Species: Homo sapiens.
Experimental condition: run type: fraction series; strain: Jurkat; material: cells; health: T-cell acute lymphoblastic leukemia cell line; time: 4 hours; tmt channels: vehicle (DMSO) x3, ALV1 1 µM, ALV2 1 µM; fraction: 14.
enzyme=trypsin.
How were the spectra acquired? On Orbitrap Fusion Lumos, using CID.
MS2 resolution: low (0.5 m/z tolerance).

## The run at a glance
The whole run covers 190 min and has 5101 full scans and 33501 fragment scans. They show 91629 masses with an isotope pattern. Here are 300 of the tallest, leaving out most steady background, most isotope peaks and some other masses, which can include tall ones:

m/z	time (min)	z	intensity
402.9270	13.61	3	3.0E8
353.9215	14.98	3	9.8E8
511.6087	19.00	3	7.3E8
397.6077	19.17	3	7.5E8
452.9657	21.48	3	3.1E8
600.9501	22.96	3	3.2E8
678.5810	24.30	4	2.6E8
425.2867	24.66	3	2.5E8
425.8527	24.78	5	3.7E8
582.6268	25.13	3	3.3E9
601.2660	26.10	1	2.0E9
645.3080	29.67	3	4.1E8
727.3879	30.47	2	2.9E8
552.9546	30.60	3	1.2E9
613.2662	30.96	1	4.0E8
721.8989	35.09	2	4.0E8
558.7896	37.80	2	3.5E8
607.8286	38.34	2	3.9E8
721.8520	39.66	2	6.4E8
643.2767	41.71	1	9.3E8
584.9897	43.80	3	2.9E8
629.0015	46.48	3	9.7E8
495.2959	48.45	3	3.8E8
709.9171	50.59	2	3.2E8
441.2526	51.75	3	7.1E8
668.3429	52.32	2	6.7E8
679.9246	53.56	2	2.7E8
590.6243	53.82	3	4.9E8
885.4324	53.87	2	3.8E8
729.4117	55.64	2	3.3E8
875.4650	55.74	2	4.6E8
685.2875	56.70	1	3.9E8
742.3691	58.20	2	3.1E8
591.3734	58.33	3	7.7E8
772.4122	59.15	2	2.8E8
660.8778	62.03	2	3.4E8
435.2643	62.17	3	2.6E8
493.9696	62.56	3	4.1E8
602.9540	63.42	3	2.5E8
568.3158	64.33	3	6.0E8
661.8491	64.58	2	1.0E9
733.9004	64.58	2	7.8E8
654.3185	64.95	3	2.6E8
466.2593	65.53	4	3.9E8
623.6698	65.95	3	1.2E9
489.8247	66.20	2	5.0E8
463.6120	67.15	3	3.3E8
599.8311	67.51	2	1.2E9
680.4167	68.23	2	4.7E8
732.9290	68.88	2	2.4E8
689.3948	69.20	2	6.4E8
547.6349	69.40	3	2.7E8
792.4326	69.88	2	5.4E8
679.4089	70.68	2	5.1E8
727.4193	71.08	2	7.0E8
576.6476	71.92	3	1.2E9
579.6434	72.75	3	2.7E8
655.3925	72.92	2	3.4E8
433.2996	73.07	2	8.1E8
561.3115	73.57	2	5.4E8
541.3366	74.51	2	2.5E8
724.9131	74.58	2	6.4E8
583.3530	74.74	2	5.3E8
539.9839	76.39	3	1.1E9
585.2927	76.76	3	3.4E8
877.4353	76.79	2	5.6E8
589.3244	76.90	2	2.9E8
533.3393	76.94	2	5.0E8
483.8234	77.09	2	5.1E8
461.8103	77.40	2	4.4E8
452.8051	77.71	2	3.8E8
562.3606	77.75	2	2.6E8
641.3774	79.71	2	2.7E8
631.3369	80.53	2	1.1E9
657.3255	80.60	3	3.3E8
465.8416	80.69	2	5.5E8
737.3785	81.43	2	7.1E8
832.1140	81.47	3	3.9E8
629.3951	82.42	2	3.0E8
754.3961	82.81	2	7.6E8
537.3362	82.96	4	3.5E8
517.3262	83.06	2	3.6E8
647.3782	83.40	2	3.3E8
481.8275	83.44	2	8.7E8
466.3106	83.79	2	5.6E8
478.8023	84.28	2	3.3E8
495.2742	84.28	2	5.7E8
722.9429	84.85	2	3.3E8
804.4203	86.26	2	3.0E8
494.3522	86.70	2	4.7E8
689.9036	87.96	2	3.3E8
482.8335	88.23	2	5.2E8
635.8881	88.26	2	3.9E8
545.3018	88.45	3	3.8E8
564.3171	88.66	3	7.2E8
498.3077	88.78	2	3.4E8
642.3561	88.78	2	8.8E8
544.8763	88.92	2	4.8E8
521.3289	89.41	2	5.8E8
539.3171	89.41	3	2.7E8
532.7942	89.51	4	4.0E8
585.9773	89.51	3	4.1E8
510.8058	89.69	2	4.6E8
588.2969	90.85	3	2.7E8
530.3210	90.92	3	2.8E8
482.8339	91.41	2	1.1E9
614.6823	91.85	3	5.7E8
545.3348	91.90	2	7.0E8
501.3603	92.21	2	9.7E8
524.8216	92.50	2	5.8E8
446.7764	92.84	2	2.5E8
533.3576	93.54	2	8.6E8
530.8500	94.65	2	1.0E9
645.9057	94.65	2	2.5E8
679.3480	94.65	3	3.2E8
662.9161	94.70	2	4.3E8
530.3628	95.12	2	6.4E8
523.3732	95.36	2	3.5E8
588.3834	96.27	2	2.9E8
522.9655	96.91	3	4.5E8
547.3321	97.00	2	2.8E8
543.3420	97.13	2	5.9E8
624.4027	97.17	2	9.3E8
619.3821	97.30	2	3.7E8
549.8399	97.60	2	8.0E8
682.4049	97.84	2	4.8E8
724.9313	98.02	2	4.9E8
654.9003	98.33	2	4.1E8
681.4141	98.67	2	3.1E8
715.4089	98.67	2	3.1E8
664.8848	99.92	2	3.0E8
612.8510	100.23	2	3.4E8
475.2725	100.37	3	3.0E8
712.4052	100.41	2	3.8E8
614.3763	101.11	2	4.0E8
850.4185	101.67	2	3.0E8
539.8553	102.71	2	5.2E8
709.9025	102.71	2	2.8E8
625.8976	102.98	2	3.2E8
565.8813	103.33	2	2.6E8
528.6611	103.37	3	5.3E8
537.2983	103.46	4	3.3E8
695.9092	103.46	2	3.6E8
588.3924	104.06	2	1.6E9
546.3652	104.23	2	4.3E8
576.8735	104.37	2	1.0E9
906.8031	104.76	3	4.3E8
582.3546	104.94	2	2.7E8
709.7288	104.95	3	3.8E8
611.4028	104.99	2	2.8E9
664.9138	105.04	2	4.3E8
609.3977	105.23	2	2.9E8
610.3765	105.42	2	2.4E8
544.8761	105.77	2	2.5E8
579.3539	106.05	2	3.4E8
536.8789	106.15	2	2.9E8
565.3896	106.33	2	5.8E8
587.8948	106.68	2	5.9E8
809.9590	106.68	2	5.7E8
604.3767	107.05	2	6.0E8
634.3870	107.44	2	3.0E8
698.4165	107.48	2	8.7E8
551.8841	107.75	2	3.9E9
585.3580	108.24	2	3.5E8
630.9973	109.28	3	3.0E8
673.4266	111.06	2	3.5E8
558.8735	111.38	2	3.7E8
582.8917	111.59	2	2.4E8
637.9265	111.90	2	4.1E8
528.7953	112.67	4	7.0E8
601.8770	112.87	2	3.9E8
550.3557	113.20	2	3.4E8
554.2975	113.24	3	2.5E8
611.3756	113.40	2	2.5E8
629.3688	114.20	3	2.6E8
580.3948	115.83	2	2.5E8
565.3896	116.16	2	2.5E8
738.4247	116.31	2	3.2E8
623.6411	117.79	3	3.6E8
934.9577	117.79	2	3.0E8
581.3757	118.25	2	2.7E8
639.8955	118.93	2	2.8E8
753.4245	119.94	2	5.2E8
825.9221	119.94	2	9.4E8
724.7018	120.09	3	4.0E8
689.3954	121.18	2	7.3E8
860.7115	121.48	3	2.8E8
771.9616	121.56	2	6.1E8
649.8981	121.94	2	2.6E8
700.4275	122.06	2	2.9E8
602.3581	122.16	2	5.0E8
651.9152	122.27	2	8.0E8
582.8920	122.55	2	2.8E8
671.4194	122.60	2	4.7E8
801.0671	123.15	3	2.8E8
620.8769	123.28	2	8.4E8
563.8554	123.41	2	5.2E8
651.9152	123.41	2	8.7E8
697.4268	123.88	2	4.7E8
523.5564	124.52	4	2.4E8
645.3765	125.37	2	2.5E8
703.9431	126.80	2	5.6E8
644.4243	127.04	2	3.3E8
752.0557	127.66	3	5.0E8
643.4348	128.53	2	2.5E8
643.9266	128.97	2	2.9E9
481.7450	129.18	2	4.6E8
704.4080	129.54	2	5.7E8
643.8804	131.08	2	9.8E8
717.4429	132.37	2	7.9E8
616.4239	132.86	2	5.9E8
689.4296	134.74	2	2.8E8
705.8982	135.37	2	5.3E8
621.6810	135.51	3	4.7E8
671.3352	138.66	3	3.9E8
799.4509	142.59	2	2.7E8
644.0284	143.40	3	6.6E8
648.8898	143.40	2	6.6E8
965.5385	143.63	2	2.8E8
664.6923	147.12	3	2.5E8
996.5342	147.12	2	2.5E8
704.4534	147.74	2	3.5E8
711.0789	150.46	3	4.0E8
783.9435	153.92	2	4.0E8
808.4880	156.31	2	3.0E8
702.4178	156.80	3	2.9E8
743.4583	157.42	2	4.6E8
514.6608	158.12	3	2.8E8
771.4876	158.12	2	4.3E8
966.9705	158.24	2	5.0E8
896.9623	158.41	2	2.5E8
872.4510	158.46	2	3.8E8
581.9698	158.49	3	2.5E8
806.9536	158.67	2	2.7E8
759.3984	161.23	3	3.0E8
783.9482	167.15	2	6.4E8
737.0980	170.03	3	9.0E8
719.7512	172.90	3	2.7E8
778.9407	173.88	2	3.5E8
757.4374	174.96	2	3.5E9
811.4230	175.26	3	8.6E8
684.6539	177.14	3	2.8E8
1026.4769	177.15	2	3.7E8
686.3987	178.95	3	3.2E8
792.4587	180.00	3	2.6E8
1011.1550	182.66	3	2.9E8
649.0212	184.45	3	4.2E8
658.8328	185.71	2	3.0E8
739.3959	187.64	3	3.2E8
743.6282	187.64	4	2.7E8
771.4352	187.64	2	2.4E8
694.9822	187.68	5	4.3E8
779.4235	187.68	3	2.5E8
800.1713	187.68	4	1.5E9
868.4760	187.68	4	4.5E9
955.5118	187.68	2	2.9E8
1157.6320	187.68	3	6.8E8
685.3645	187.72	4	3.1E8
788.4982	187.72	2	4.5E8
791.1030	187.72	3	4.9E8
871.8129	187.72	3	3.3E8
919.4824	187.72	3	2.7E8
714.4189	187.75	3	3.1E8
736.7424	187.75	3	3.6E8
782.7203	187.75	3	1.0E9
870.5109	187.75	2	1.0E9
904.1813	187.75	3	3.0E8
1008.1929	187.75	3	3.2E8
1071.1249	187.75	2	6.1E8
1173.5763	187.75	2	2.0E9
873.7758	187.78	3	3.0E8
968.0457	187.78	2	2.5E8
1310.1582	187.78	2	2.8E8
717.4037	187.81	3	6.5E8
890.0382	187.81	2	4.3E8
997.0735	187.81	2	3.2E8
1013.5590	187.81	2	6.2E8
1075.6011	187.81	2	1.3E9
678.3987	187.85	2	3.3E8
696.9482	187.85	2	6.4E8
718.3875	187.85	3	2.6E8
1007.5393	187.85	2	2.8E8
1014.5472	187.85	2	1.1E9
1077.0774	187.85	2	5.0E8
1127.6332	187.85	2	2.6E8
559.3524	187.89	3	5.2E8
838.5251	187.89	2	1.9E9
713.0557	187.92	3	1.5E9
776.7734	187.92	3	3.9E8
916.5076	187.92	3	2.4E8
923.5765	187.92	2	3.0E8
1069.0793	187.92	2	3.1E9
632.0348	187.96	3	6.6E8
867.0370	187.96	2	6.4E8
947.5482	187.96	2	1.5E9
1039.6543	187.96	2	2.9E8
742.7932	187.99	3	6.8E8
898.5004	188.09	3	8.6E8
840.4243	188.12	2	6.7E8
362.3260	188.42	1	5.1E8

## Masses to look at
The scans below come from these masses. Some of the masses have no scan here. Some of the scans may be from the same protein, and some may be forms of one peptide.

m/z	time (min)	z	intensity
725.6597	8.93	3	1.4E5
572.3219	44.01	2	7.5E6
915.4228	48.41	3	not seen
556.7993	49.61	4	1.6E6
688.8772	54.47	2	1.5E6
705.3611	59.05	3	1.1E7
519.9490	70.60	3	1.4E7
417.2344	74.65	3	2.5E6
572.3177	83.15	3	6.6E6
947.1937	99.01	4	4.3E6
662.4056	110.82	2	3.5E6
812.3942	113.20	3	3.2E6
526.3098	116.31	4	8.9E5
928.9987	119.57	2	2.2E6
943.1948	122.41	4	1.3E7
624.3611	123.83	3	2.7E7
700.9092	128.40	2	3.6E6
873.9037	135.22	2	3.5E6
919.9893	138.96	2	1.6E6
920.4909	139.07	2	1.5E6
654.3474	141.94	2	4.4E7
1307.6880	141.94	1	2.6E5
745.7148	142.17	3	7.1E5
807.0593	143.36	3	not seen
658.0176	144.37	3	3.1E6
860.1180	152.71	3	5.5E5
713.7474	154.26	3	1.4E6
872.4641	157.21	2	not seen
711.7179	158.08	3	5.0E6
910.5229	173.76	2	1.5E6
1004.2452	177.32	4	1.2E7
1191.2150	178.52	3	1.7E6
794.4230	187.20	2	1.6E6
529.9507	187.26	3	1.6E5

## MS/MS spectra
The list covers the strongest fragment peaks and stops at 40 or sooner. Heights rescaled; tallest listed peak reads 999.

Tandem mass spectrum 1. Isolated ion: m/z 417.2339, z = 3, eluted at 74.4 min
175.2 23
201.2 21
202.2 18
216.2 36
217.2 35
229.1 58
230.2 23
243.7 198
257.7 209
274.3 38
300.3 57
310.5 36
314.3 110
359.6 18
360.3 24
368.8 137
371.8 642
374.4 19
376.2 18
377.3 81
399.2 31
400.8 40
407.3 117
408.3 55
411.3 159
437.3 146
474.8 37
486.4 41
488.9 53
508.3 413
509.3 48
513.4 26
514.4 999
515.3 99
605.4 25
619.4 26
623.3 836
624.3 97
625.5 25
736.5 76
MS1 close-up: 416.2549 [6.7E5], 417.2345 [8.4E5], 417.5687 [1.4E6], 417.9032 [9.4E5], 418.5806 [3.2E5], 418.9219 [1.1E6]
Peak identities: 514.4 [b2+] | 623.3 [y5+] | 371.8 [b4++] | 508.3 [y4+] | 257.7 [b2++] | 411.3 [precursor-H2O+++] | 437.3 [y3+] | 368.8 [y6++] | 407.3 [b5++] | 314.3 [b3++] | 515.3 [b2+ M+1] | 624.3 [y5+ M+1] | 377.3 [b1+] | 736.5 [y6+] | 488.9 [b6++] | 509.3 [y4+ M+1] | 486.4 [a2+] | 274.3 [y2+] | 605.4 [y5-H2O+] | 175.2 [y1+]
Proposed sequence: (tmt)-FHIDAYVR
Certainty: confident
Protein: Telomere length regulation protein TEL2 homolog (TELO2, Q9Y4R8)

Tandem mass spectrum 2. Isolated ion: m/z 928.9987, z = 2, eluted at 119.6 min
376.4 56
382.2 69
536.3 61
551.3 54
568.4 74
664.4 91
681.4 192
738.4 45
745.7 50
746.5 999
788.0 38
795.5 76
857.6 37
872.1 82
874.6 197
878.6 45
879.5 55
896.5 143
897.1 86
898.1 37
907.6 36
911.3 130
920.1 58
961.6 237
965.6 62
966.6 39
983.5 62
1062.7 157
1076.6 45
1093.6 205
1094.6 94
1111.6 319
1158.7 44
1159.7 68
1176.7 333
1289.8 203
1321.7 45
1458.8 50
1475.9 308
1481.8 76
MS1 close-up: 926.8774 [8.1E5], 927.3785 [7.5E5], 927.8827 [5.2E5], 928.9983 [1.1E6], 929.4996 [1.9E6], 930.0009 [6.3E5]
Peak identities: 746.5 [y4+] | 1176.7 [y8+] | 1111.6 [b10+] | 1475.9 [y10+] | 961.6 [y6+] | 1093.6 [b10-H2O+] | 1289.8 [y9+] | 874.6 [y5+] | 681.4 [b6+] | 1062.7 [y7+] | 896.5 [b8+] | 664.4 [b6-NH3+] | 872.1 [y13++] | 1481.8 [b13+] | 795.5 [b7+] | 568.4 [b5+] | 382.2 [b4+] | 1159.7 [y8-NH3+] | 965.6 [b9-H2O+] | 983.5 [b9+] | 536.3 [y2+] | 920.1 [precursor-H2O++] | 376.4 [y1+] | 879.5 [b8-NH3+] | 551.3 [b5-NH3+] | 1458.8 [y10-NH3+] | 738.4 [y10++] | 1321.7 [b12+] | 878.6 [b8-H2O+] | 1158.7 [y8-H2O+] | 788.0 [y11++] | 857.6 [y5-NH3+]
Proposed sequence: NPAVWLNTSQPLC(cam)K(tmt)
Certainty: confident
Protein: Methyl-CpG-binding domain protein 2 (MBD2, Q9UBB5)

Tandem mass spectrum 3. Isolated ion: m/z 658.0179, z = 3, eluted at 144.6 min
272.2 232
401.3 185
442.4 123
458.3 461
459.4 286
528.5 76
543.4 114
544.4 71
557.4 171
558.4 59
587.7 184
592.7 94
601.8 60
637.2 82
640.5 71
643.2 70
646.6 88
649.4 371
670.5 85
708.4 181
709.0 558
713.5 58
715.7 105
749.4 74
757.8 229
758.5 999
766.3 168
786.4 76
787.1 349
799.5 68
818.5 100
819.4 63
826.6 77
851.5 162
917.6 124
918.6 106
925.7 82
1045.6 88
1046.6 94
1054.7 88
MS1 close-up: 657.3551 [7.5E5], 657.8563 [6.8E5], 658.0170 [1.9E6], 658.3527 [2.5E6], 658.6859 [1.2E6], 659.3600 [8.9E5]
Peak identities: 458.3 [y4+] | 272.2 [y2+] | 757.8 [b11++] | 401.3 [y3+] | 587.7 [b8++] | 708.4 [b10++] | 557.4 [y5+] | 917.6 [b6+] | 818.5 [b5+] | 1045.6 [b7+] | 670.5 [y6+] | 528.5 [y9++] | 786.4 [b12++] | 799.5 [y7+] | 819.4 [b5+ M+1] | 558.4 [y5+ M+1]
Proposed sequence: (tmt)-TMLENVQQELVGEPR
Certainty: confident
Protein: Selenocysteine insertion sequence-binding protein 2 (SECISBP2, Q96T21)

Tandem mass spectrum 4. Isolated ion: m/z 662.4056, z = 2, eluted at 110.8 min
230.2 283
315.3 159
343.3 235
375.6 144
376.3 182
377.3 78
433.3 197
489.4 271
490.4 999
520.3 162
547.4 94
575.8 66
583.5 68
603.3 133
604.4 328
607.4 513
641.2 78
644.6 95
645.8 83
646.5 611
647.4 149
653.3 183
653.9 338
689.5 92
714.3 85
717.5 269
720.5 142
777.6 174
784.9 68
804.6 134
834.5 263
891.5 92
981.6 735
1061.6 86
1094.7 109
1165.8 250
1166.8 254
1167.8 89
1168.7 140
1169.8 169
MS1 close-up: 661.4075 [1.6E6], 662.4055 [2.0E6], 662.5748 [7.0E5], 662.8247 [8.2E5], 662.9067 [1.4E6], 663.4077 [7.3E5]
Peak identities: 490.4 [b2+] | 981.6 [y7+] | 607.4 [y4+] | 604.4 [b3+] | 717.5 [b4+] | 834.5 [y6+] | 343.3 [b1+] | 433.3 [y2+] | 653.3 [precursor-H2O++] | 376.3 [y1+] | 520.3 [y3+] | 315.3 [a1+] | 720.5 [y5+] | 804.6 [b5+] | 689.5 [a4+] | 891.5 [b6+]
Proposed sequence: (tmt)-IFNISSGK(tmt)
Certainty: confident
Protein: Mitogen-activated protein kinase-binding protein 1 (MAPKBP1, O60336)

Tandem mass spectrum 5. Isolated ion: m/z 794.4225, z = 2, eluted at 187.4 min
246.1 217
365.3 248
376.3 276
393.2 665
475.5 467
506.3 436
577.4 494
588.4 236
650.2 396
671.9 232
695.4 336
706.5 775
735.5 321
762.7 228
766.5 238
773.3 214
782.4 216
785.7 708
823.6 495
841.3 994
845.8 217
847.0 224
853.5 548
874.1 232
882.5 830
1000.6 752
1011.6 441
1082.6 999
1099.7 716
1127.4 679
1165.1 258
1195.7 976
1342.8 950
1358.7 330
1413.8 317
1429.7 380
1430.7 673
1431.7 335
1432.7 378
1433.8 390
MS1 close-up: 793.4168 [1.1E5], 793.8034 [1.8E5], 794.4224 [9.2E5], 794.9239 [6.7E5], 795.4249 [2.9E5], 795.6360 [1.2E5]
Peak identities: 1082.6 [y9+] | 1195.7 [y10+] | 1342.8 [b9+] | 882.5 [y7+] | 706.5 [b4+] | 1000.6 [b6+] | 1099.7 [b7+] | 785.7 [precursor-H2O++] | 393.2 [b1+] | 853.5 [b5+] | 577.4 [b3+] | 1011.6 [y8+] | 506.3 [b2+ or y8++] | 735.5 [y6+] | 1413.8 [b10+] | 365.3 [a1+] | 588.4 [y5+] | 246.1 [y2+]
Proposed sequence: (tmt)-YLAEFFVNEAR
Certainty: confident
Protein: Gamma-glutamyl hydrolase (GGH, Q92820)

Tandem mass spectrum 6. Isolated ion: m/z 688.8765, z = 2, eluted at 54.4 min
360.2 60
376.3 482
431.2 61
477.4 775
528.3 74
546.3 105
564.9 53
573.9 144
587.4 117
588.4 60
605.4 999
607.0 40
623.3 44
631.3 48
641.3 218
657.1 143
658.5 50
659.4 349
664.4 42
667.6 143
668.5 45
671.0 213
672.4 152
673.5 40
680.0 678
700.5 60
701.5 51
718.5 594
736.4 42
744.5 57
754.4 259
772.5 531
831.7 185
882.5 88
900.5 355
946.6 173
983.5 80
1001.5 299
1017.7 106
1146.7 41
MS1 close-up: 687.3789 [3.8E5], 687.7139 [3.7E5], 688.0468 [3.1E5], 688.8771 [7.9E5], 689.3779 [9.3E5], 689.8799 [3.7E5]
Peak identities: 605.4 [y3+] | 477.4 [y2+] | 680.0 [precursor-H2O++] | 718.5 [y4+] | 772.5 [b7+] | 376.3 [y1+] | 900.5 [b8+] | 659.4 [b6+] | 1001.5 [b9+] | 754.4 [b7-H2O+] | 641.3 [b6-H2O+] | 831.7 [y5+] | 946.6 [y6+] | 573.9 [y8++] | 587.4 [y3-H2O+] | 1017.7 [y7+] | 546.3 [b5+] | 882.5 [b8-H2O+] | 983.5 [b9-H2O+] | 528.3 [b5-H2O+] | 431.2 [b4+] | 360.2 [b3+] | 700.5 [y4-H2O+] | 744.5 [a7+] | 564.9 [y8-H2O++] | 631.3 [a6+] | 1146.7 [y8+]
Proposed sequence: TEEADLLQTK(tmt)
Certainty: confident
Protein: Structural maintenance of chromosomes protein 2 (SMC2, O95347)

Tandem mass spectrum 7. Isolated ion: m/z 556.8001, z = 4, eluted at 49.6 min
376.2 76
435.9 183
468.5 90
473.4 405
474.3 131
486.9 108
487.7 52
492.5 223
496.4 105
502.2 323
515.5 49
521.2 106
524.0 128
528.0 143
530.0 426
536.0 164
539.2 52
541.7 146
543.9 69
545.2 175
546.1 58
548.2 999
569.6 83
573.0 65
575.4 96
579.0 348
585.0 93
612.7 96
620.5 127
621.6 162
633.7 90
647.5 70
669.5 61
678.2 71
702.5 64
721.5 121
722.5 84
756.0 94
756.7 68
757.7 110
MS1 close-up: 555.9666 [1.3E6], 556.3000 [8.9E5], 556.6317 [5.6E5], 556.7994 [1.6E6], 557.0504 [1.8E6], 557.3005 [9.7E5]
Peak identities: 473.4 [y2+] | 502.2 [b12+++] | 435.9 [b6++] | 621.6 [y9++] | 528.0 [b8++] | 474.3 [y2+ M+1] | 620.5 [y3+] | 721.5 [y4+] | 575.4 [b3+] | 633.7 [b10++] | 376.2 [y1+] | 678.2 [y10++]
Proposed sequence: (tmt)-DTEASHLAPNHTTFPK(tmt)
Certainty: confident
Protein: Selenocysteine insertion sequence-binding protein 2 (SECISBP2, Q96T21)

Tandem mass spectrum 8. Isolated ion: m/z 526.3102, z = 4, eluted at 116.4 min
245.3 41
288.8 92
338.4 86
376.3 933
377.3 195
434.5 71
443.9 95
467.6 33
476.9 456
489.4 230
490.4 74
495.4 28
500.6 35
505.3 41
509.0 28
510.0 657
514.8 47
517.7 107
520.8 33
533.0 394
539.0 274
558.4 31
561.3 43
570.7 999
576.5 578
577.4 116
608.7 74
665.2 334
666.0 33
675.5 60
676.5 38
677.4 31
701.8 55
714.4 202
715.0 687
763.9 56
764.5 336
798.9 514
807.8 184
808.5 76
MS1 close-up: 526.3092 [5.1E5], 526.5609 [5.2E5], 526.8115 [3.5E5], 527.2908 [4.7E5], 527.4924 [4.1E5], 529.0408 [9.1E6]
Peak identities: 376.3 [y1+] | 510.0 [b11+++] | 576.5 [y3+] | 476.9 [b10+++] | 665.2 [b9++] | 539.0 [b12+++] | 489.4 [y2+] | 714.4 [b10++] | 377.3 [y1+ M+1] | 807.8 [b12++] | 577.4 [y3+ M+1] | 517.7 [y7++] | 443.9 [b9+++] | 288.8 [y3++] | 338.4 [y4++] | 490.4 [y2+ M+1] | 675.5 [y4+] | 763.9 [b11++] | 245.3 [y2++] | 558.4 [y3-H2O+]
Proposed sequence: (tmt)-THFTHSQFIVVSLK(tmt)
Certainty: confident
Protein: Structural maintenance of chromosomes protein 2 (SMC2, O95347)

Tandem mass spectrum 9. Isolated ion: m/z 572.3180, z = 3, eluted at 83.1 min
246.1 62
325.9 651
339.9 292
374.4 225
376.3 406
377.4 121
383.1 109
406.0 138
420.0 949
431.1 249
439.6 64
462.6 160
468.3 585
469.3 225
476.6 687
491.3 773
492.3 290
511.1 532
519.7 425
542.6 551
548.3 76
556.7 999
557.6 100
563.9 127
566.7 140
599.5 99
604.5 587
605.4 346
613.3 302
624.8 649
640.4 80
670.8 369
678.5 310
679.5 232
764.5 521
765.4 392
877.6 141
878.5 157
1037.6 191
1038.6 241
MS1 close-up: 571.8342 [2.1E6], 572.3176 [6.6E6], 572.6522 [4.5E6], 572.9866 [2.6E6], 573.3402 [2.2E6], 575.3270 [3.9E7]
Peak identities: 556.7 [b7++] | 420.0 [b5++] | 491.3 [y2+] | 476.6 [b6++] | 624.8 [y8++] | 604.5 [y3+] | 468.3 [b2+] | 764.5 [y4+] | 519.7 [y6++] | 376.3 [y1+] | 670.8 [b9++] | 678.5 [b4+] | 613.3 [b8++] | 339.9 [b4++] | 492.3 [y2+ M+1] | 469.3 [b2+ M+1] | 1037.6 [y6+] | 462.6 [y9+++] | 877.6 [y5+] | 377.4 [y1+ M+1] | 383.1 [y4++] | 439.6 [y5++] | 246.1 [y2++]
Proposed sequence: (tmt)-THPIC(cam)LC(cam)LDK(tmt)
Certainty: confident
Protein: Bridge-like lipid transfer protein family member 3A (BLTP3A, Q6BDS2)

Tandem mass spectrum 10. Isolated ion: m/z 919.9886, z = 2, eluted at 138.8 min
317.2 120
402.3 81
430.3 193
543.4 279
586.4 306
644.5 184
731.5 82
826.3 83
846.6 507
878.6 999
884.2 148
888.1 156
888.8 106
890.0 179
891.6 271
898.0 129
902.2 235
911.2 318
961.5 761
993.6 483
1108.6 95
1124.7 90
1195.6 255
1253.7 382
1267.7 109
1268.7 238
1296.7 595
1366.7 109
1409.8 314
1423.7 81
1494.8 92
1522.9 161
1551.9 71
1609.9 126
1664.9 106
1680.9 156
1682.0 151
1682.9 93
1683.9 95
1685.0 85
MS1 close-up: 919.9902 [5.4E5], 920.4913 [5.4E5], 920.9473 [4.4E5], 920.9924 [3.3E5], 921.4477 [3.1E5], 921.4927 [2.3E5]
Peak identities: 878.6 [y8+] | 961.5 [b7+] | 1296.7 [y12+] | 846.6 [b6+] | 993.6 [y9+] | 1253.7 [b9+] | 911.2 [precursor-H2O++] | 1409.8 [y13+] | 586.4 [y6+] | 543.4 [b3+] | 1195.6 [y11+] | 430.3 [b2+] | 644.5 [b4+] | 1522.9 [y14+] | 317.2 [b1+] | 1366.7 [b10+] | 1664.9 [b14+] | 1108.6 [y10+] | 1494.8 [b12+] | 1124.7 [b8+] | 731.5 [b5+] | 1423.7 [b11+] | 402.3 [a2+] | 1551.9 [b13+]
Proposed sequence: (tmt)-SLLTSDDYELGAGIR
Certainty: confident
Protein: Trinucleotide repeat-containing gene 18 protein (TNRC18, O15417)

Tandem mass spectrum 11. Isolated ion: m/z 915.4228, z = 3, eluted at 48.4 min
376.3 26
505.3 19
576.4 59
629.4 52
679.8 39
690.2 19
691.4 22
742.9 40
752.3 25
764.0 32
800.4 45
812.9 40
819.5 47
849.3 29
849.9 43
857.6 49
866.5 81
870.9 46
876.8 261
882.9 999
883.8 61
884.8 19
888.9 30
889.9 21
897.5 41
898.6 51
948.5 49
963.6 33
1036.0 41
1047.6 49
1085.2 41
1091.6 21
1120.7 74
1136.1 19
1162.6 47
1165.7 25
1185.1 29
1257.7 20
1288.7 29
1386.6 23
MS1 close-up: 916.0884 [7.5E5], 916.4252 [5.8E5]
Peak identities: 882.9 [precursor-H3PO4+++] | 576.4 [y3+] | 629.4 [b10++] | 948.5 [y6+] | 1047.6 [y7+] | 819.5 [y5+] | 1162.6 [y8+] | 800.4 [b14-H3PO4++] | 1085.2 [b18++] | 1036.0 [b18-H3PO4++] | 812.9 [y12++] | 742.9 [b13-H3PO4++] | 679.8 [b11++] | 963.6 [b16++] | 764.0 [y12-H3PO4++] | 1185.1 [b20++] | 1288.7 [y10-H3PO4+] | 376.3 [y1+] | 1165.7 [y20-H3PO4++] | 1386.6 [y10+] | 691.4 [y4+] | 1091.6 [y18-H2O++] | 1257.7 [b10+] | 1136.1 [b20-H3PO4++] | 505.3 [y2+]
Proposed sequence: (tmt)-SPMSTNSSVHTGS(ph)DVEQDAEK(tmt)
Certainty: probable
Protein: MYND-type zinc finger-containing chromatin reader ZMYND8 (ZMYND8, Q9ULU4)

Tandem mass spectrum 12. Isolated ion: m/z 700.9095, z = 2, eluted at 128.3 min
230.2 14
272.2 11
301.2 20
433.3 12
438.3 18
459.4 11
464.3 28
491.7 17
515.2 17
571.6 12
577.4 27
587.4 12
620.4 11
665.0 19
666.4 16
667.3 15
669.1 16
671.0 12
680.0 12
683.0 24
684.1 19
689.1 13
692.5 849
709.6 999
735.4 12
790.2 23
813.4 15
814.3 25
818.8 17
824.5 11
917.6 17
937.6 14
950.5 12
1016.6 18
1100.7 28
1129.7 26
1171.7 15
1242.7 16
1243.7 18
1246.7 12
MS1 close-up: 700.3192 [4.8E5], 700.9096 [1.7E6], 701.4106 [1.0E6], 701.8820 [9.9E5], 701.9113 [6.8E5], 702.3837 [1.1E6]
Peak identities: 709.6 [y7+] | 464.3 [b2+] | 1100.7 [y10+] | 577.4 [b3+] | 1129.7 [b9+] | 917.6 [b7+]
Proposed sequence: (tmt)-AYLDPGAVLPR
Certainty: confident
Protein: Trinucleotide repeat-containing gene 18 protein (TNRC18, O15417)

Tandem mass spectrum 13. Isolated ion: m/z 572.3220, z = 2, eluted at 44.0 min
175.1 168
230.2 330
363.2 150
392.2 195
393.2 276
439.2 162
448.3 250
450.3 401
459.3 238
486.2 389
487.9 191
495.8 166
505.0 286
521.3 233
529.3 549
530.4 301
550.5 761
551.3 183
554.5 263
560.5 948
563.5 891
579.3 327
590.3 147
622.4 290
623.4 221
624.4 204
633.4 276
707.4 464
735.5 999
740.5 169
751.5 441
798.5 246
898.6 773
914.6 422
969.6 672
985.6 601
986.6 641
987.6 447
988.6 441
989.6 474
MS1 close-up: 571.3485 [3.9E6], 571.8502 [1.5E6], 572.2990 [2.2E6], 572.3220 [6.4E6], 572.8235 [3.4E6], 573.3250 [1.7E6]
Peak identities: 735.5 [b4+] | 563.5 [precursor-H2O++] | 898.6 [b5+] | 969.6 [b6+] | 751.5 [y6+] | 622.4 [b3+] | 393.2 [b1+] | 521.3 [b2+] | 623.4 [y5+] | 392.2 [y3-NH3+] | 175.1 [y1+]
Proposed sequence: (tmt)-YQTLYAR
Certainty: confident
Protein: Spindle and kinetochore-associated protein 2 (SKA2, Q8WVK7)

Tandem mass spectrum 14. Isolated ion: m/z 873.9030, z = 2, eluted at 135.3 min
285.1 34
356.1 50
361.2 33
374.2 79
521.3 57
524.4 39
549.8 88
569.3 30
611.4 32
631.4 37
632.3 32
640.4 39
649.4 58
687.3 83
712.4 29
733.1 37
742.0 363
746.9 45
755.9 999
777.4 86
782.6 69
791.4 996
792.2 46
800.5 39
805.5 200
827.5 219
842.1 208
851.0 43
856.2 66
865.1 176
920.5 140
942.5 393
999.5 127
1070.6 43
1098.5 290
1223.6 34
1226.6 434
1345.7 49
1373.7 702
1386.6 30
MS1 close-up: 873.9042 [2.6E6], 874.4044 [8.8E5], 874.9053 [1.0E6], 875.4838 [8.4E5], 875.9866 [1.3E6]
Peak identities: 755.9 [b11++] | 791.4 [b12++] | 1373.7 [b10+] | 1226.6 [b9+] | 942.5 [b6+] | 1098.5 [b8+] | 827.5 [b5+] | 805.5 [y7+] | 865.1 [precursor-H2O++] | 920.5 [y8+] | 999.5 [b7+] | 374.2 [y3+] | 649.4 [y5+] | 521.3 [y4+] | 1345.7 [a10+] | 1070.6 [a8+] | 524.4 [b2+] | 631.4 [y5-H2O+] | 1223.6 [y11+] | 361.2 [b1+] | 611.4 [b3+] | 1386.6 [y12+] | 712.4 [b4+]
Proposed sequence: (tmt)-MYSTDDGVQFHAF
Certainty: confident
Protein: 116 kDa U5 small nuclear ribonucleoprotein component (EFTUD2, Q15029)

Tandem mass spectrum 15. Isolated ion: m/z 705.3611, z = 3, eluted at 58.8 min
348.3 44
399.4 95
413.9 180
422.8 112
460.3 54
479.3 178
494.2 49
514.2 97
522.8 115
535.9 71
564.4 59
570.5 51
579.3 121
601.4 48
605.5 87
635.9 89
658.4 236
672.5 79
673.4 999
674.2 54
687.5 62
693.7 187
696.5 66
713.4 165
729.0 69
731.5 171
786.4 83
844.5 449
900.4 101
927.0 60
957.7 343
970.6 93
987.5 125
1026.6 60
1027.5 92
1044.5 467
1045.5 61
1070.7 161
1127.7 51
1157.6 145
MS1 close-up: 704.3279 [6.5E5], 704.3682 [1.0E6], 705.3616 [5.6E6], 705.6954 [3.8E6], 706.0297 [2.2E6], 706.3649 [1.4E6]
Peak identities: 1044.5 [y10+] | 844.5 [b6+] | 957.7 [b7+] | 658.4 [y6+] | 479.3 [b7++] | 731.5 [b5+] | 713.4 [b5-H2O+] | 1070.7 [b8+] | 1157.6 [y11+] | 987.5 [y9+] | 579.3 [y11++] | 522.8 [y10++] | 422.8 [b6++] | 900.4 [y8+] | 399.4 [y3+] | 970.6 [b17++] | 1027.5 [y10-NH3+] | 635.9 [y12++] | 786.4 [y7+] | 535.9 [b8++] | 729.0 [b12++] | 1045.5 [y10+ M+1] | 1026.6 [y10-H2O+] | 927.0 [b16++] | 564.4 [b9++] | 460.3 [b2+] | 1127.7 [b9+] | 570.5 [y11-H2O++] | 494.2 [y9++] | 601.4 [y5+]
Proposed sequence: (tmt)-ETPSSILLGSNQGSDHSR
Certainty: confident
Protein: MYND-type zinc finger-containing chromatin reader ZMYND8 (ZMYND8, Q9ULU4)

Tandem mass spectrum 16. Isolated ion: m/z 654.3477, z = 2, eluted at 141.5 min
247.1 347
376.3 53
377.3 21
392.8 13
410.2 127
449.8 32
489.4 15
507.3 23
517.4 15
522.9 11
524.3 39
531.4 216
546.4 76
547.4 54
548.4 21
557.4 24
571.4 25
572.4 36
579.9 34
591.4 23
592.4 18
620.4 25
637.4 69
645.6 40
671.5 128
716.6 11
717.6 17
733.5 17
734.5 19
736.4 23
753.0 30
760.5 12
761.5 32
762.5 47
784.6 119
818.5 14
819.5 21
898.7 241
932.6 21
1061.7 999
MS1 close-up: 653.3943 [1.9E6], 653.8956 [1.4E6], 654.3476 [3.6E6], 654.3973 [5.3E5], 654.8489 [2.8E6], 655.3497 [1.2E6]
Peak identities: 1061.7 [b7+] | 247.1 [y2+] | 898.7 [b6+] | 671.5 [b4+] | 410.2 [y3+] | 784.6 [b5+] | 637.4 [y5+] | 645.6 [precursor-H2O++] | 524.3 [y4+] | 572.4 [b3+] | 620.4 [y5-NH3+] | 507.3 [y4-NH3+] | 736.4 [y6+] | 932.6 [y8-H2O+]
Proposed sequence: (tmt)-QDVVLNYPM
Certainty: confident
Protein: 116 kDa U5 small nuclear ribonucleoprotein component (EFTUD2, Q15029)

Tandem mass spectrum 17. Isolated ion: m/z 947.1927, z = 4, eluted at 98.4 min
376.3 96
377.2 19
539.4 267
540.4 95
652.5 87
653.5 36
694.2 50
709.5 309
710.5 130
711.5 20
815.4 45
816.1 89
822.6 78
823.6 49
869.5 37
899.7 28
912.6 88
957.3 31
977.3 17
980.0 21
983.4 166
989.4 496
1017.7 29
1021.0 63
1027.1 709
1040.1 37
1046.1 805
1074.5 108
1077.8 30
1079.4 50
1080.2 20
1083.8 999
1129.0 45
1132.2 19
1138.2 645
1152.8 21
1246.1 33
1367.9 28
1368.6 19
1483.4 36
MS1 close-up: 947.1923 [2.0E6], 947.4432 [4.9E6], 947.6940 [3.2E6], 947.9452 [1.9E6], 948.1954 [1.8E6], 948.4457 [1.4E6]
Peak identities: 709.5 [y4+] | 539.4 [y2+] | 710.5 [y4+ M+1] | 376.3 [y1+ or a2+] | 540.4 [y2+ M+1] | 652.5 [y3+] | 822.6 [y5+] | 694.2 [b12++] | 823.6 [y5+ M+1] | 653.5 [y3+ M+1] | 1367.9 [b23++]
Proposed sequence: (tmt)-SSTHGEAAAETDSRPADEDM(ox)WDETELGLYK(tmt)
Certainty: probable
Protein: E3 ubiquitin-protein ligase UHRF1 (UHRF1, Q96T88)

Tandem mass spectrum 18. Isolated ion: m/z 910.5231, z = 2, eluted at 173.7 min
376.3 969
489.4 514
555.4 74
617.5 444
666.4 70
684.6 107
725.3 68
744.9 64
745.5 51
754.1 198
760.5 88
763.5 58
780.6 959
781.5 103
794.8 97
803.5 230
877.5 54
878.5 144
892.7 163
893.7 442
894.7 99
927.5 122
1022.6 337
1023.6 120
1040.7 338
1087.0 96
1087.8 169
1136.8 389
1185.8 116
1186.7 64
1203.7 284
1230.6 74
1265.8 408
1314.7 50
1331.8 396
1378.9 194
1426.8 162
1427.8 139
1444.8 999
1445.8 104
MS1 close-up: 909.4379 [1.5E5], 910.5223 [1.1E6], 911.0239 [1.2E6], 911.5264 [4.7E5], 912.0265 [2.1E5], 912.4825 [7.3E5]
Peak identities: 1444.8 [b12+] | 376.3 [y1+] | 780.6 [y4+] | 489.4 [y2+] | 617.5 [y3+] | 893.7 [y5+] | 1265.8 [y8+] | 1331.8 [b11+] | 1136.8 [y7+] | 1040.7 [b9+] | 1022.6 [y6+] | 1203.7 [b10+] | 803.5 [y11++] | 754.1 [y10++] | 1378.9 [y9+] | 1426.8 [b12-H2O+] | 927.5 [b8+] | 1185.8 [b10-H2O+] | 684.6 [b6+] | 1445.8 [b12+ M+1] | 894.7 [y5+ M+1] | 555.4 [b5+] | 666.4 [b6-H2O+] | 744.9 [y10-H2O++] | 763.5 [y4-NH3+] | 1314.7 [b11-NH3+]
Proposed sequence: TIVQLENEIYQIK(tmt)
Certainty: confident
Protein: Pre-mRNA-splicing factor SPF27 (BCAS2, O75934)

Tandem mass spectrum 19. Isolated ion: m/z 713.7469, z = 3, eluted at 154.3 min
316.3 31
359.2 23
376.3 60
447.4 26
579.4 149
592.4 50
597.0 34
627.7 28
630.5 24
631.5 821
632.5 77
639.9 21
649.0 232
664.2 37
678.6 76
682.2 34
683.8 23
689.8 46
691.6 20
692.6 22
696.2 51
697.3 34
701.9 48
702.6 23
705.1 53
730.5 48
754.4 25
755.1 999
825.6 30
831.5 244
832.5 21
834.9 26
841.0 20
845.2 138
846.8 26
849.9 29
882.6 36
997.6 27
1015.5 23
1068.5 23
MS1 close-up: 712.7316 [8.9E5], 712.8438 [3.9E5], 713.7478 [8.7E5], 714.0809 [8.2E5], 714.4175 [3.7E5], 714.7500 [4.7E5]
Peak identities: 755.1 [b12++ or y13++] | 631.5 [y4+] | 831.5 [b5+] | 649.0 [b10++] | 632.5 [y4+ M+1] | 376.3 [y1+] | 592.4 [b9++] | 730.5 [y5+] | 882.6 [b15++] | 825.6 [y6-H2O+] | 997.6 [b7-H2O+] | 447.4 [y2+] | 1015.5 [b7+] | 832.5 [b5+ M+1] | 639.9 [b10-H2O++]
Proposed sequence: (tmt)-IQC(cam)AEPSPALLVPSAK(tmt)
Certainty: confident
Protein: Trinucleotide repeat-containing gene 18 protein (TNRC18, O15417)

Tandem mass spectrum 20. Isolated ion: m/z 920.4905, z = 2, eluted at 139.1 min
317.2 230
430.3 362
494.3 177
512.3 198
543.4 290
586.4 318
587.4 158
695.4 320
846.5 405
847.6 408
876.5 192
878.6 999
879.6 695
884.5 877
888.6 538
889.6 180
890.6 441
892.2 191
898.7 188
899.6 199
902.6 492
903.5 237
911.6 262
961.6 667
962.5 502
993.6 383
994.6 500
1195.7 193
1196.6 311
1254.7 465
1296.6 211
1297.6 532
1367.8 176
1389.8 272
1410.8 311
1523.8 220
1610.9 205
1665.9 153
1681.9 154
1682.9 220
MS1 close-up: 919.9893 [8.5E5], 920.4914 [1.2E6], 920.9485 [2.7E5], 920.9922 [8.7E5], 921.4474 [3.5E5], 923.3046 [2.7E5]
Peak identities: 878.6 [y8+] | 879.6 [y8+ M+1] | 961.6 [b7+] | 962.5 [b7+ M+1] | 846.5 [b6+] | 993.6 [y9+] | 430.3 [b2+] | 586.4 [y6+] | 543.4 [b3+] | 317.2 [b1+] | 1523.8 [a13+] | 1296.6 [y12+] | 1195.7 [y11+] | 587.4 [y6+ M+1]
Proposed sequence: (tmt)-SLLTSDDYELGAGIR as its M+1 isotope
Certainty: confident
Protein: Trinucleotide repeat-containing gene 18 protein (TNRC18, O15417)

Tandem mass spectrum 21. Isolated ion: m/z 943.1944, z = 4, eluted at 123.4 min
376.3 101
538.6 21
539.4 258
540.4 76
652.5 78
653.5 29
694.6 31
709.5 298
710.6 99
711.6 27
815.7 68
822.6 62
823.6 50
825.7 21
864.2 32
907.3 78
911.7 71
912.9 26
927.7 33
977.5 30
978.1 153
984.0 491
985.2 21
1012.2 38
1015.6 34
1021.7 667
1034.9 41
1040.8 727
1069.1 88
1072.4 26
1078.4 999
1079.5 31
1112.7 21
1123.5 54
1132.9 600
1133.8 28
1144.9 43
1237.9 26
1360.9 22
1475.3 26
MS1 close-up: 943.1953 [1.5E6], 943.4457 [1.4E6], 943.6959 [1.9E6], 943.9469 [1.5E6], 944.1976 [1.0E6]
Against scan 17, this peptide measures about 15.99 Da lighter. Recurring here: that scan's y2+, y3+, y4+ and y5+.
Peak identities: 1021.7 [b18++] | 709.5 [y4+] | 539.4 [y2+] | 376.3 [y1+] | 710.6 [y4+ M+1] | 652.5 [y3+] | 540.4 [y2+ M+1] | 822.6 [y5+] | 653.5 [y3+ M+1]
Proposed sequence: (tmt)-SSTHGEAAAETDSRPADEDMWDETELGLYK(tmt)
Certainty: probable
Protein: E3 ubiquitin-protein ligase UHRF1 (UHRF1, Q96T88)

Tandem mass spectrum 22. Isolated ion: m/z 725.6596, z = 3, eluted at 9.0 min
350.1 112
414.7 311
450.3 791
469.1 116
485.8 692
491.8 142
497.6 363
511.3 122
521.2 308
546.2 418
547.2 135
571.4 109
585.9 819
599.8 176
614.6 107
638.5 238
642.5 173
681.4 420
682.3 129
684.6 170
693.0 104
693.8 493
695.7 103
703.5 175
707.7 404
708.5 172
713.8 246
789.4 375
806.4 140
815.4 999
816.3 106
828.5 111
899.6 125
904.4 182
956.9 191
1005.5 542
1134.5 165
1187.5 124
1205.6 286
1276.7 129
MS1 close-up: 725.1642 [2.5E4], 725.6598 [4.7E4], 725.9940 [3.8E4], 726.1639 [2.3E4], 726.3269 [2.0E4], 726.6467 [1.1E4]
Peak identities: 815.4 [b14++] | 585.9 [b10++] | 450.3 [b7++] | 485.8 [b8++] | 1005.5 [y9+] | 693.8 [b12++] | 681.4 [b5-H2O+ or b18+++] | 546.2 [y5+] | 789.4 [y7+] | 414.7 [b6++] | 521.2 [b9++] | 1205.6 [y11+] | 638.5 [b17+++ or y12++] | 956.9 [b17++] | 904.4 [y8+] | 642.5 [b4+] | 1134.5 [y10+] | 806.4 [b14-H2O++] | 547.2 [y5+ M+1] | 1276.7 [y12+] | 899.6 [b16++ or b7+] | 1187.5 [y11-H2O+] | 350.1 [b5++] | 828.5 [b6+]
Proposed sequence: (tmt)-SSTHGEAAAETDSRPADED
Certainty: confident
Protein: E3 ubiquitin-protein ligase UHRF1 (UHRF1, Q96T88)

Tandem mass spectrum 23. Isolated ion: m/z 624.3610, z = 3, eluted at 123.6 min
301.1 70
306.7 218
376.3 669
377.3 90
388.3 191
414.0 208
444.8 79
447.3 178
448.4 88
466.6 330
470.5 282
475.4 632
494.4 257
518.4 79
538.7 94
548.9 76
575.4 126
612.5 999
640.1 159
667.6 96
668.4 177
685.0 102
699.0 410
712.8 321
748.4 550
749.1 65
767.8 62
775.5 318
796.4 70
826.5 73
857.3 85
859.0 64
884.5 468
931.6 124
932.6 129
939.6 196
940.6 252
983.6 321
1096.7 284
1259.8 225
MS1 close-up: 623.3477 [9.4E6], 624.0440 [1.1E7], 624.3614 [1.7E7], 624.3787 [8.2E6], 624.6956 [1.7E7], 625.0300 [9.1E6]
Peak identities: 612.5 [y3+] | 376.3 [y1+] | 475.4 [y2+] | 748.4 [b11++] | 884.5 [b6+] | 699.0 [b10++] | 983.6 [b7+] | 775.5 [y4+] | 1096.7 [b8+] | 494.4 [y6++] | 1259.8 [b9+] | 306.7 [y3++] | 388.3 [y4++] | 377.3 [y1+ M+1] | 444.8 [y5++] | 548.9 [b8++]
Proposed sequence: (tmt)-PALEEDVIYHVK(tmt)
Certainty: confident
Protein: E3 ubiquitin-protein ligase UHRF1 (UHRF1, Q96T88)

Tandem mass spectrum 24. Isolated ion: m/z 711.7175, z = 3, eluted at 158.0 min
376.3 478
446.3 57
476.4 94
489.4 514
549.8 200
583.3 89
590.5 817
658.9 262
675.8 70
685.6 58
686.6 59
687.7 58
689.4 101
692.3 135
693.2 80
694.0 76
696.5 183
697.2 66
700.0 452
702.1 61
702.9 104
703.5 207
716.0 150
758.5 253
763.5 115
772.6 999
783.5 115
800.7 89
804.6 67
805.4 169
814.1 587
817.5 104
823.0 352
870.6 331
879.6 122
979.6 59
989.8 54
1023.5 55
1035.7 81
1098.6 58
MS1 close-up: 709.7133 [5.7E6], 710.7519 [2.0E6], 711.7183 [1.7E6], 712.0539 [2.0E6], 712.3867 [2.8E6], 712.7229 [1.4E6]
Peak identities: 772.6 [b10++] | 590.5 [y3+] | 814.1 [b11-H2O++] | 489.4 [y2+] | 376.3 [y1+] | 823.0 [b11++] | 870.6 [b12-H2O++] | 658.9 [b8++] | 703.5 [y4+] | 549.8 [b7++] | 696.5 [b4+] | 716.0 [b9++] | 879.6 [b12++] | 783.5 [b5+] | 763.5 [b10-H2O++] | 817.5 [y5+] | 476.4 [b6-H2O++] | 583.3 [b3+] | 1035.7 [y6+] | 675.8 [y8++] | 686.6 [y4-NH3+] | 685.6 [y4-H2O+] | 1098.6 [b7+] | 446.3 [b2+]
Proposed sequence: (tmt)-TDHLSWEW(diox)NLTIK(tmt)
Certainty: probable
Protein: Rho GDP-dissociation inhibitor 1 (ARHGDIA, P52565)

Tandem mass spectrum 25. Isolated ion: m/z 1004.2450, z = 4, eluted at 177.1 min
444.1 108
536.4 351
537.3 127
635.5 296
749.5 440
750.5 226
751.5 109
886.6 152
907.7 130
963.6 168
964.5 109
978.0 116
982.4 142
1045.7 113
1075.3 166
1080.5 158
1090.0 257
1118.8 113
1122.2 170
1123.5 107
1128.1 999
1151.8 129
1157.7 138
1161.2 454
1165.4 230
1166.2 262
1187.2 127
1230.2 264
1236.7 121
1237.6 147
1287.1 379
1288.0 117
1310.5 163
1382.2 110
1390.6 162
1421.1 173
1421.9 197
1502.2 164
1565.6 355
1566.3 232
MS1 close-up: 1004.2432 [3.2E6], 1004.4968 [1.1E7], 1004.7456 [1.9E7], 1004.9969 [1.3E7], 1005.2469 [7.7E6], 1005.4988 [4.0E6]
Peak identities: 749.5 [y4+] | 536.4 [y2+] | 635.5 [y3+] | 1165.4 [b16++] | 750.5 [y4+ M+1] | 1421.1 [b21++] | 963.6 [b6+] | 886.6 [y5+] | 537.3 [y2+ M+1] | 1236.7 [b8+] | 964.5 [b6+ M+1] | 1123.5 [b7+]
Proposed sequence: (tmt)-VEETFQC(cam)IC(cam)C(cam)QELVFRPITTVC(cam)QHNVC(cam)K(tmt)
Certainty: probable
Protein: E3 ubiquitin-protein ligase UHRF1 (UHRF1, Q96T88)

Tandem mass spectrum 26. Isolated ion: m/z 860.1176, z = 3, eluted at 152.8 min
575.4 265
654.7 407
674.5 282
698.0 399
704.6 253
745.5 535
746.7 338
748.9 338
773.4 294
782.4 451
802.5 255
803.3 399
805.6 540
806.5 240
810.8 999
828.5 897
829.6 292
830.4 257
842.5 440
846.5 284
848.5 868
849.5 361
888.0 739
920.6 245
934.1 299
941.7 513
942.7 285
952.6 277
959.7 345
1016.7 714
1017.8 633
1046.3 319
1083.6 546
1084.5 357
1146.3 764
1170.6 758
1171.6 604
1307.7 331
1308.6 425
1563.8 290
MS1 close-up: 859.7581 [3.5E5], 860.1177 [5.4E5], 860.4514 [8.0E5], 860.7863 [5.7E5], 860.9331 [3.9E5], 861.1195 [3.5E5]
Peak identities: 810.8 [y15++] | 1146.3 [b20++] | 1170.6 [y10+] | 1016.7 [b8+] | 1171.6 [y10+ M+1] | 1083.6 [y9+] | 805.6 [y7+] | 745.5 [b5+] | 941.7 [b7-H2O+] | 654.7 [y11++] | 698.0 [y12++] | 1084.5 [y9+ M+1] | 959.7 [b7+] | 748.9 [b13++] | 1307.7 [y11+] | 942.7 [b7-H2O+ M+1] | 846.5 [b6+] | 674.5 [b4+] | 575.4 [b3+] | 920.6 [y8+] | 806.5 [y7+ M+1]
Proposed sequence: (tmt)-TIMVATLGPASHSYDESLSTLR
Certainty: confident
Protein: Kinesin-like protein KIF3C (KIF3C, O14782)

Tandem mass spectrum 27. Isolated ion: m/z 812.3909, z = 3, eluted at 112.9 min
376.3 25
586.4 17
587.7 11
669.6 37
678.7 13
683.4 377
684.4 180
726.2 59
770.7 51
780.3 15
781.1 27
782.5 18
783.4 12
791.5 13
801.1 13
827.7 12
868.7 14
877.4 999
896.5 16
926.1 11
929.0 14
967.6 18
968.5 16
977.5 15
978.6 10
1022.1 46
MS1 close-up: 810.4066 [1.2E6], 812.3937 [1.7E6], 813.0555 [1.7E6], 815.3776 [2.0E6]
Peak identities: 877.4 [b14++] | 683.4 [y6+] | 684.4 [y6+ M+1] | 726.2 [b11-H2O++] | 669.6 [b10-H2O++]
Proposed sequence: (tmt)-EM(ox)SADVVC(cam)MSLANVPPGEQR
Certainty: likely
Competing matches: (tmt)-EMSADVVC(cam)M(ox)SLANVPPGEQR (unlikely)
The fragments leave the site open.
Protein: Splicing factor 3B subunit 3 (SF3B3, Q15393)

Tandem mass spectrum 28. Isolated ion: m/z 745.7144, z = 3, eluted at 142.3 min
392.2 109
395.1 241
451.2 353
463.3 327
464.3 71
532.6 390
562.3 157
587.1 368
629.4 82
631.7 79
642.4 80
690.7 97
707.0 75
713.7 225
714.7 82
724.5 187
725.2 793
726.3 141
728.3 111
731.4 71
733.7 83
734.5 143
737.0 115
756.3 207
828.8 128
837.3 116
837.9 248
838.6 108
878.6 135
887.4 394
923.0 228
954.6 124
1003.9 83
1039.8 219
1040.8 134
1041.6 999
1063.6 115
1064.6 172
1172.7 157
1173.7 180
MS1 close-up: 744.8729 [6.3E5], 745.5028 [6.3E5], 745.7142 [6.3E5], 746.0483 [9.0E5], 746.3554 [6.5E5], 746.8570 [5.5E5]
Peak identities: 725.2 [y6+] | 887.4 [b14++] | 532.6 [y9++] | 587.1 [b9++] | 463.3 [y4+] | 756.3 [b12++] | 1172.7 [b9+] | 562.3 [y5+] | 726.3 [y6+ M+1] | 1063.6 [y9+] | 392.2 [y3+] | 838.6 [y7+] | 690.7 [b11-H2O++] | 642.4 [b4+] | 464.3 [y4+ M+1]
Proposed sequence: (tmt)-IADLANEDTPQLYVAC(cam)GR
Certainty: probable
Protein: Splicing factor 3B subunit 3 (SF3B3, Q15393)

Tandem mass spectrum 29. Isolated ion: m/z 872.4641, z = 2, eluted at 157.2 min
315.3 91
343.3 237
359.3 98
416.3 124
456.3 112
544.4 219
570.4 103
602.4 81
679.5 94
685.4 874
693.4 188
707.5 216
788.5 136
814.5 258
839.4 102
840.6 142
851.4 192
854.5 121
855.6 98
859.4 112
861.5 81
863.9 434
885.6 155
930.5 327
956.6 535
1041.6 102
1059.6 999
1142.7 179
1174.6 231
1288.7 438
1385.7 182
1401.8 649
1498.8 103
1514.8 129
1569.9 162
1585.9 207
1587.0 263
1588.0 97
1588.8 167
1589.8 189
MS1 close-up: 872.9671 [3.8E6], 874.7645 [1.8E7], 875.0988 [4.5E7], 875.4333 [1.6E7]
Peak identities: 1059.6 [y9+] | 685.4 [b4+] | 1401.8 [y12+] | 956.6 [b7+] | 1288.7 [y11+] | 863.9 [precursor-H2O++] | 930.5 [y8+] | 814.5 [b5+] | 343.3 [b1+] | 1174.6 [y10+] | 1385.7 [b10+] | 1142.7 [b8+] | 1569.9 [b12+] | 885.6 [b6+] | 788.5 [y6+] | 859.4 [y7+] | 456.3 [b2+] | 570.4 [b3+] | 1498.8 [b11+] | 1041.6 [y9-H2O+] | 359.3 [y3+] | 315.3 [a1+] | 602.4 [y5+]
Proposed sequence: (tmt)-ILNDEAAWNELAR
Certainty: confident
Protein: WD repeat-containing protein 19 (WDR19, Q8NEZ3)

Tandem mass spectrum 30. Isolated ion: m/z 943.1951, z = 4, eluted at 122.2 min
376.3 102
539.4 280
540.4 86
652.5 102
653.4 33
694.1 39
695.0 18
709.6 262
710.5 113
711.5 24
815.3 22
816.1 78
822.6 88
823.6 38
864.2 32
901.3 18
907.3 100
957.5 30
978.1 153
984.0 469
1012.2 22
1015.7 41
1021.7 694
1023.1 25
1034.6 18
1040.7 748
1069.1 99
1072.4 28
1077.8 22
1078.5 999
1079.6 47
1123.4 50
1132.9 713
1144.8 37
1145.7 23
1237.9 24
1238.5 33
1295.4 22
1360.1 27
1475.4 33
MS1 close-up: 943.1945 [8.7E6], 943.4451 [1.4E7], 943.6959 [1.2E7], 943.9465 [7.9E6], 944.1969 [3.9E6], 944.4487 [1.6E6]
Same precursor as scan 21. Recurring here: scan 21's b18++, y1+, y2+, y3+, y4+ and y5+.
Peak identities: 1021.7 [b18++] | 539.4 [y2+] | 709.6 [y4+] | 710.5 [y4+ M+1] | 376.3 [y1+] | 652.5 [y3+] | 822.6 [y5+] | 540.4 [y2+ M+1] | 694.1 [b12++] | 823.6 [y5+ M+1] | 1144.8 [b20++] | 653.4 [y3+ M+1] | 864.2 [b15++] | 1237.9 [b21++] | 1295.4 [b22++]
Proposed sequence: (tmt)-SSTHGEAAAETDSRPADEDMWDETELGLYK(tmt)
Certainty: confident
Protein: E3 ubiquitin-protein ligase UHRF1 (UHRF1, Q96T88)

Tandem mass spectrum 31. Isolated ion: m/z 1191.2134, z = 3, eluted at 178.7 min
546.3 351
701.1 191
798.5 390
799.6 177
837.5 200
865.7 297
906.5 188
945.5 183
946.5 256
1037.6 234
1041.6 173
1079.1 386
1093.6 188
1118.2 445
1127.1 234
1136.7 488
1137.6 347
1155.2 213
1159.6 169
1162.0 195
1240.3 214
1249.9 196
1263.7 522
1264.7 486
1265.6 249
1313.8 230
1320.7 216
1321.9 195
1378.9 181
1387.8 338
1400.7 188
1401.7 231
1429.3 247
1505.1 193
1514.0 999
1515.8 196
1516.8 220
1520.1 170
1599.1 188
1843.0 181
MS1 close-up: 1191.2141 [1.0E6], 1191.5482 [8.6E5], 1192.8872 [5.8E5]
Peak identities: 1263.7 [y12+] | 1136.7 [b9+] | 1264.7 [y12+ M+1] | 798.5 [y8+] | 546.3 [b3+] | 1137.6 [b9+ M+1] | 865.7 [y16++] | 1037.6 [b8+] | 1313.8 [b23++] | 1516.8 [y14+ M+1] | 1320.7 [b11+] | 1240.3 [b22++] | 837.5 [b6+] | 1515.8 [y14+] | 1249.9 [b10+] | 1321.9 [b11+ M+1] | 701.1 [y13++] | 906.5 [b7-H2O+ or y26-H2O+++] | 1400.7 [y13+] | 945.5 [y9+] | 799.6 [y8+ M+1]
Proposed sequence: (tmt)-SNDGAYSLVLAGGYEDDVDHGNFFTYTGSGGR as its M+1 isotope
Certainty: possible
Competing matches: (tmt)-SNDGAYSLVLAGGYEDDVDHGN(deam)FFTYTGSGGR (unlikely)
The 1 Da shift has two readings: isotope or deamidation.
Protein: E3 ubiquitin-protein ligase UHRF1 (UHRF1, Q96T88), if the peptide is right

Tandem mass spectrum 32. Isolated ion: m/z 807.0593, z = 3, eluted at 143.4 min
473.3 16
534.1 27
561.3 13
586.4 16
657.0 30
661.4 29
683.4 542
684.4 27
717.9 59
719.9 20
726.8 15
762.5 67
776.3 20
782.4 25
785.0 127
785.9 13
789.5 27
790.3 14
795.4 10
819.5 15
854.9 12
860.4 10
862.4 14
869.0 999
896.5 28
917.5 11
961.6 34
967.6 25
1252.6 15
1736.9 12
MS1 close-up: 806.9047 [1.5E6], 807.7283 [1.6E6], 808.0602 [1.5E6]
Peak identities: 869.0 [b14++] | 683.4 [y6+] | 762.5 [b12++] | 717.9 [b11-H2O++] | 961.6 [b7+] | 661.4 [b10-H2O++] | 896.5 [y8+] | 684.4 [y6+ M+1] | 967.6 [y9+] | 782.4 [y7+] | 586.4 [y5+] | 1252.6 [b9+] | 862.4 [b6+] | 1736.9 [b14+]
Proposed sequence: (tmt)-EMSADVVC(cam)MSLANVPPGEQR
Certainty: probable
Protein: Splicing factor 3B subunit 3 (SF3B3, Q15393)

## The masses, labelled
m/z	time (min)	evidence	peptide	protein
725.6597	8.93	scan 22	(tmt)-SSTHGEAAAETDSRPADED	UHRF1
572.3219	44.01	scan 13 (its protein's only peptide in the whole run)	(tmt)-YQTLYAR	SKA2 (rests on one peptide)
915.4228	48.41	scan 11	(tmt)-SPMSTNSSVHTGS(ph)DVEQDAEK(tmt)	ZMYND8
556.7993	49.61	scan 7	(tmt)-DTEASHLAPNHTTFPK(tmt)	SECISBP2
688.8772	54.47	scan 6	TEEADLLQTK(tmt)	SMC2
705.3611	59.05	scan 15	(tmt)-ETPSSILLGSNQGSDHSR	ZMYND8
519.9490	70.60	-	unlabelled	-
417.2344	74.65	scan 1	(tmt)-FHIDAYVR	TELO2
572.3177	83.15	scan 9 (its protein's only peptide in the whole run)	(tmt)-THPIC(cam)LC(cam)LDK(tmt)	BLTP3A (rests on one peptide)
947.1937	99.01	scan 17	(tmt)-SSTHGEAAAETDSRPADEDM(ox)WDETELGLYK(tmt)	UHRF1
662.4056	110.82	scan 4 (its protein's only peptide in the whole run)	(tmt)-IFNISSGK(tmt)	MAPKBP1 (rests on one peptide)
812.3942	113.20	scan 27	(tmt)-EM(ox)SADVVC(cam)MSLANVPPGEQR (site uncertain)	SF3B3
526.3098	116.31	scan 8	(tmt)-THFTHSQFIVVSLK(tmt)	SMC2
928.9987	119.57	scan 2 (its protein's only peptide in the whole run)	NPAVWLNTSQPLC(cam)K(tmt)	MBD2 (rests on one peptide)
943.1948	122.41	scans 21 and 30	(tmt)-SSTHGEAAAETDSRPADEDMWDETELGLYK(tmt)	UHRF1
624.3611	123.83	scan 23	(tmt)-PALEEDVIYHVK(tmt)	UHRF1
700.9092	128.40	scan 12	(tmt)-AYLDPGAVLPR	TNRC18
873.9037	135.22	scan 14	(tmt)-MYSTDDGVQFHAF	EFTUD2
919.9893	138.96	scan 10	(tmt)-SLLTSDDYELGAGIR	TNRC18
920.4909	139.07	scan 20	(tmt)-SLLTSDDYELGAGIR as its M+1 isotope	TNRC18
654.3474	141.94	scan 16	(tmt)-QDVVLNYPM	EFTUD2
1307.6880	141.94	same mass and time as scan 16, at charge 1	(tmt)-QDVVLNYPM	EFTUD2
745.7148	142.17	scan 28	(tmt)-IADLANEDTPQLYVAC(cam)GR	SF3B3
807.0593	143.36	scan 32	(tmt)-EMSADVVC(cam)MSLANVPPGEQR	SF3B3
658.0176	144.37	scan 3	(tmt)-TMLENVQQELVGEPR	SECISBP2
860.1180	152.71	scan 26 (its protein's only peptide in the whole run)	(tmt)-TIMVATLGPASHSYDESLSTLR	KIF3C (rests on one peptide)
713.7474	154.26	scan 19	(tmt)-IQC(cam)AEPSPALLVPSAK(tmt)	TNRC18
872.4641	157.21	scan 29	(tmt)-ILNDEAAWNELAR	WDR19
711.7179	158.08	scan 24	(tmt)-TDHLSWEW(diox)NLTIK(tmt)	ARHGDIA
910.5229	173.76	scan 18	TIVQLENEIYQIK(tmt)	BCAS2
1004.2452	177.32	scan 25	(tmt)-VEETFQC(cam)IC(cam)C(cam)QELVFRPITTVC(cam)QHNVC(cam)K(tmt)	UHRF1
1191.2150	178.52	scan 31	(tmt)-SNDGAYSLVLAGGYEDDVDHGNFFTYTGSGGR as its M+1 isotope (only a guess)	UHRF1, if the peptide is right
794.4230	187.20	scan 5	(tmt)-YLAEFFVNEAR	GGH
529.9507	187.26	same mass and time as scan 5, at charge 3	(tmt)-YLAEFFVNEAR	GGH

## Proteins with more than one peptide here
- Scans 3 and 7: 2 peptides of Selenocysteine insertion sequence-binding protein 2 (SECISBP2, Q96T21). These scans cover residues 608-623 and 775-789 of its 854 residues.
- Scans 6 and 8: 2 peptides of Structural maintenance of chromosomes protein 2 (SMC2, O95347). These scans cover residues 723-732 and 1133-1146 of its 1197 residues.
- Scans 10, 12, 19 and 20: 3 peptides of Trinucleotide repeat-containing gene 18 protein (TNRC18, O15417). These scans cover residues 550-560, 1559-1573 and 2286-2301 of its 2968 residues.
- Scans 11 and 15: 2 peptides of MYND-type zinc finger-containing chromatin reader ZMYND8 (ZMYND8, Q9ULU4). These scans cover residues 432-452 and 1128-1145 of its 1186 residues.
- Scans 14 and 16: 2 peptides of 116 kDa U5 small nuclear ribonucleoprotein component (EFTUD2, Q15029). These scans cover residues 481-493 and 964-972 of its 972 residues.
- Scans 17, 21, 22, 23, 25 and 30: 4 peptides of E3 ubiquitin-protein ligase UHRF1 (UHRF1, Q96T88). These scans cover residues 107-136, 176-187 and 718-745 of its 793 residues. Scan 31 may belong here too.
- Scans 27, 28 and 32: 2 peptides of Splicing factor 3B subunit 3 (SF3B3, Q15393). These scans cover residues 412-429 and 582-601 of its 1217 residues.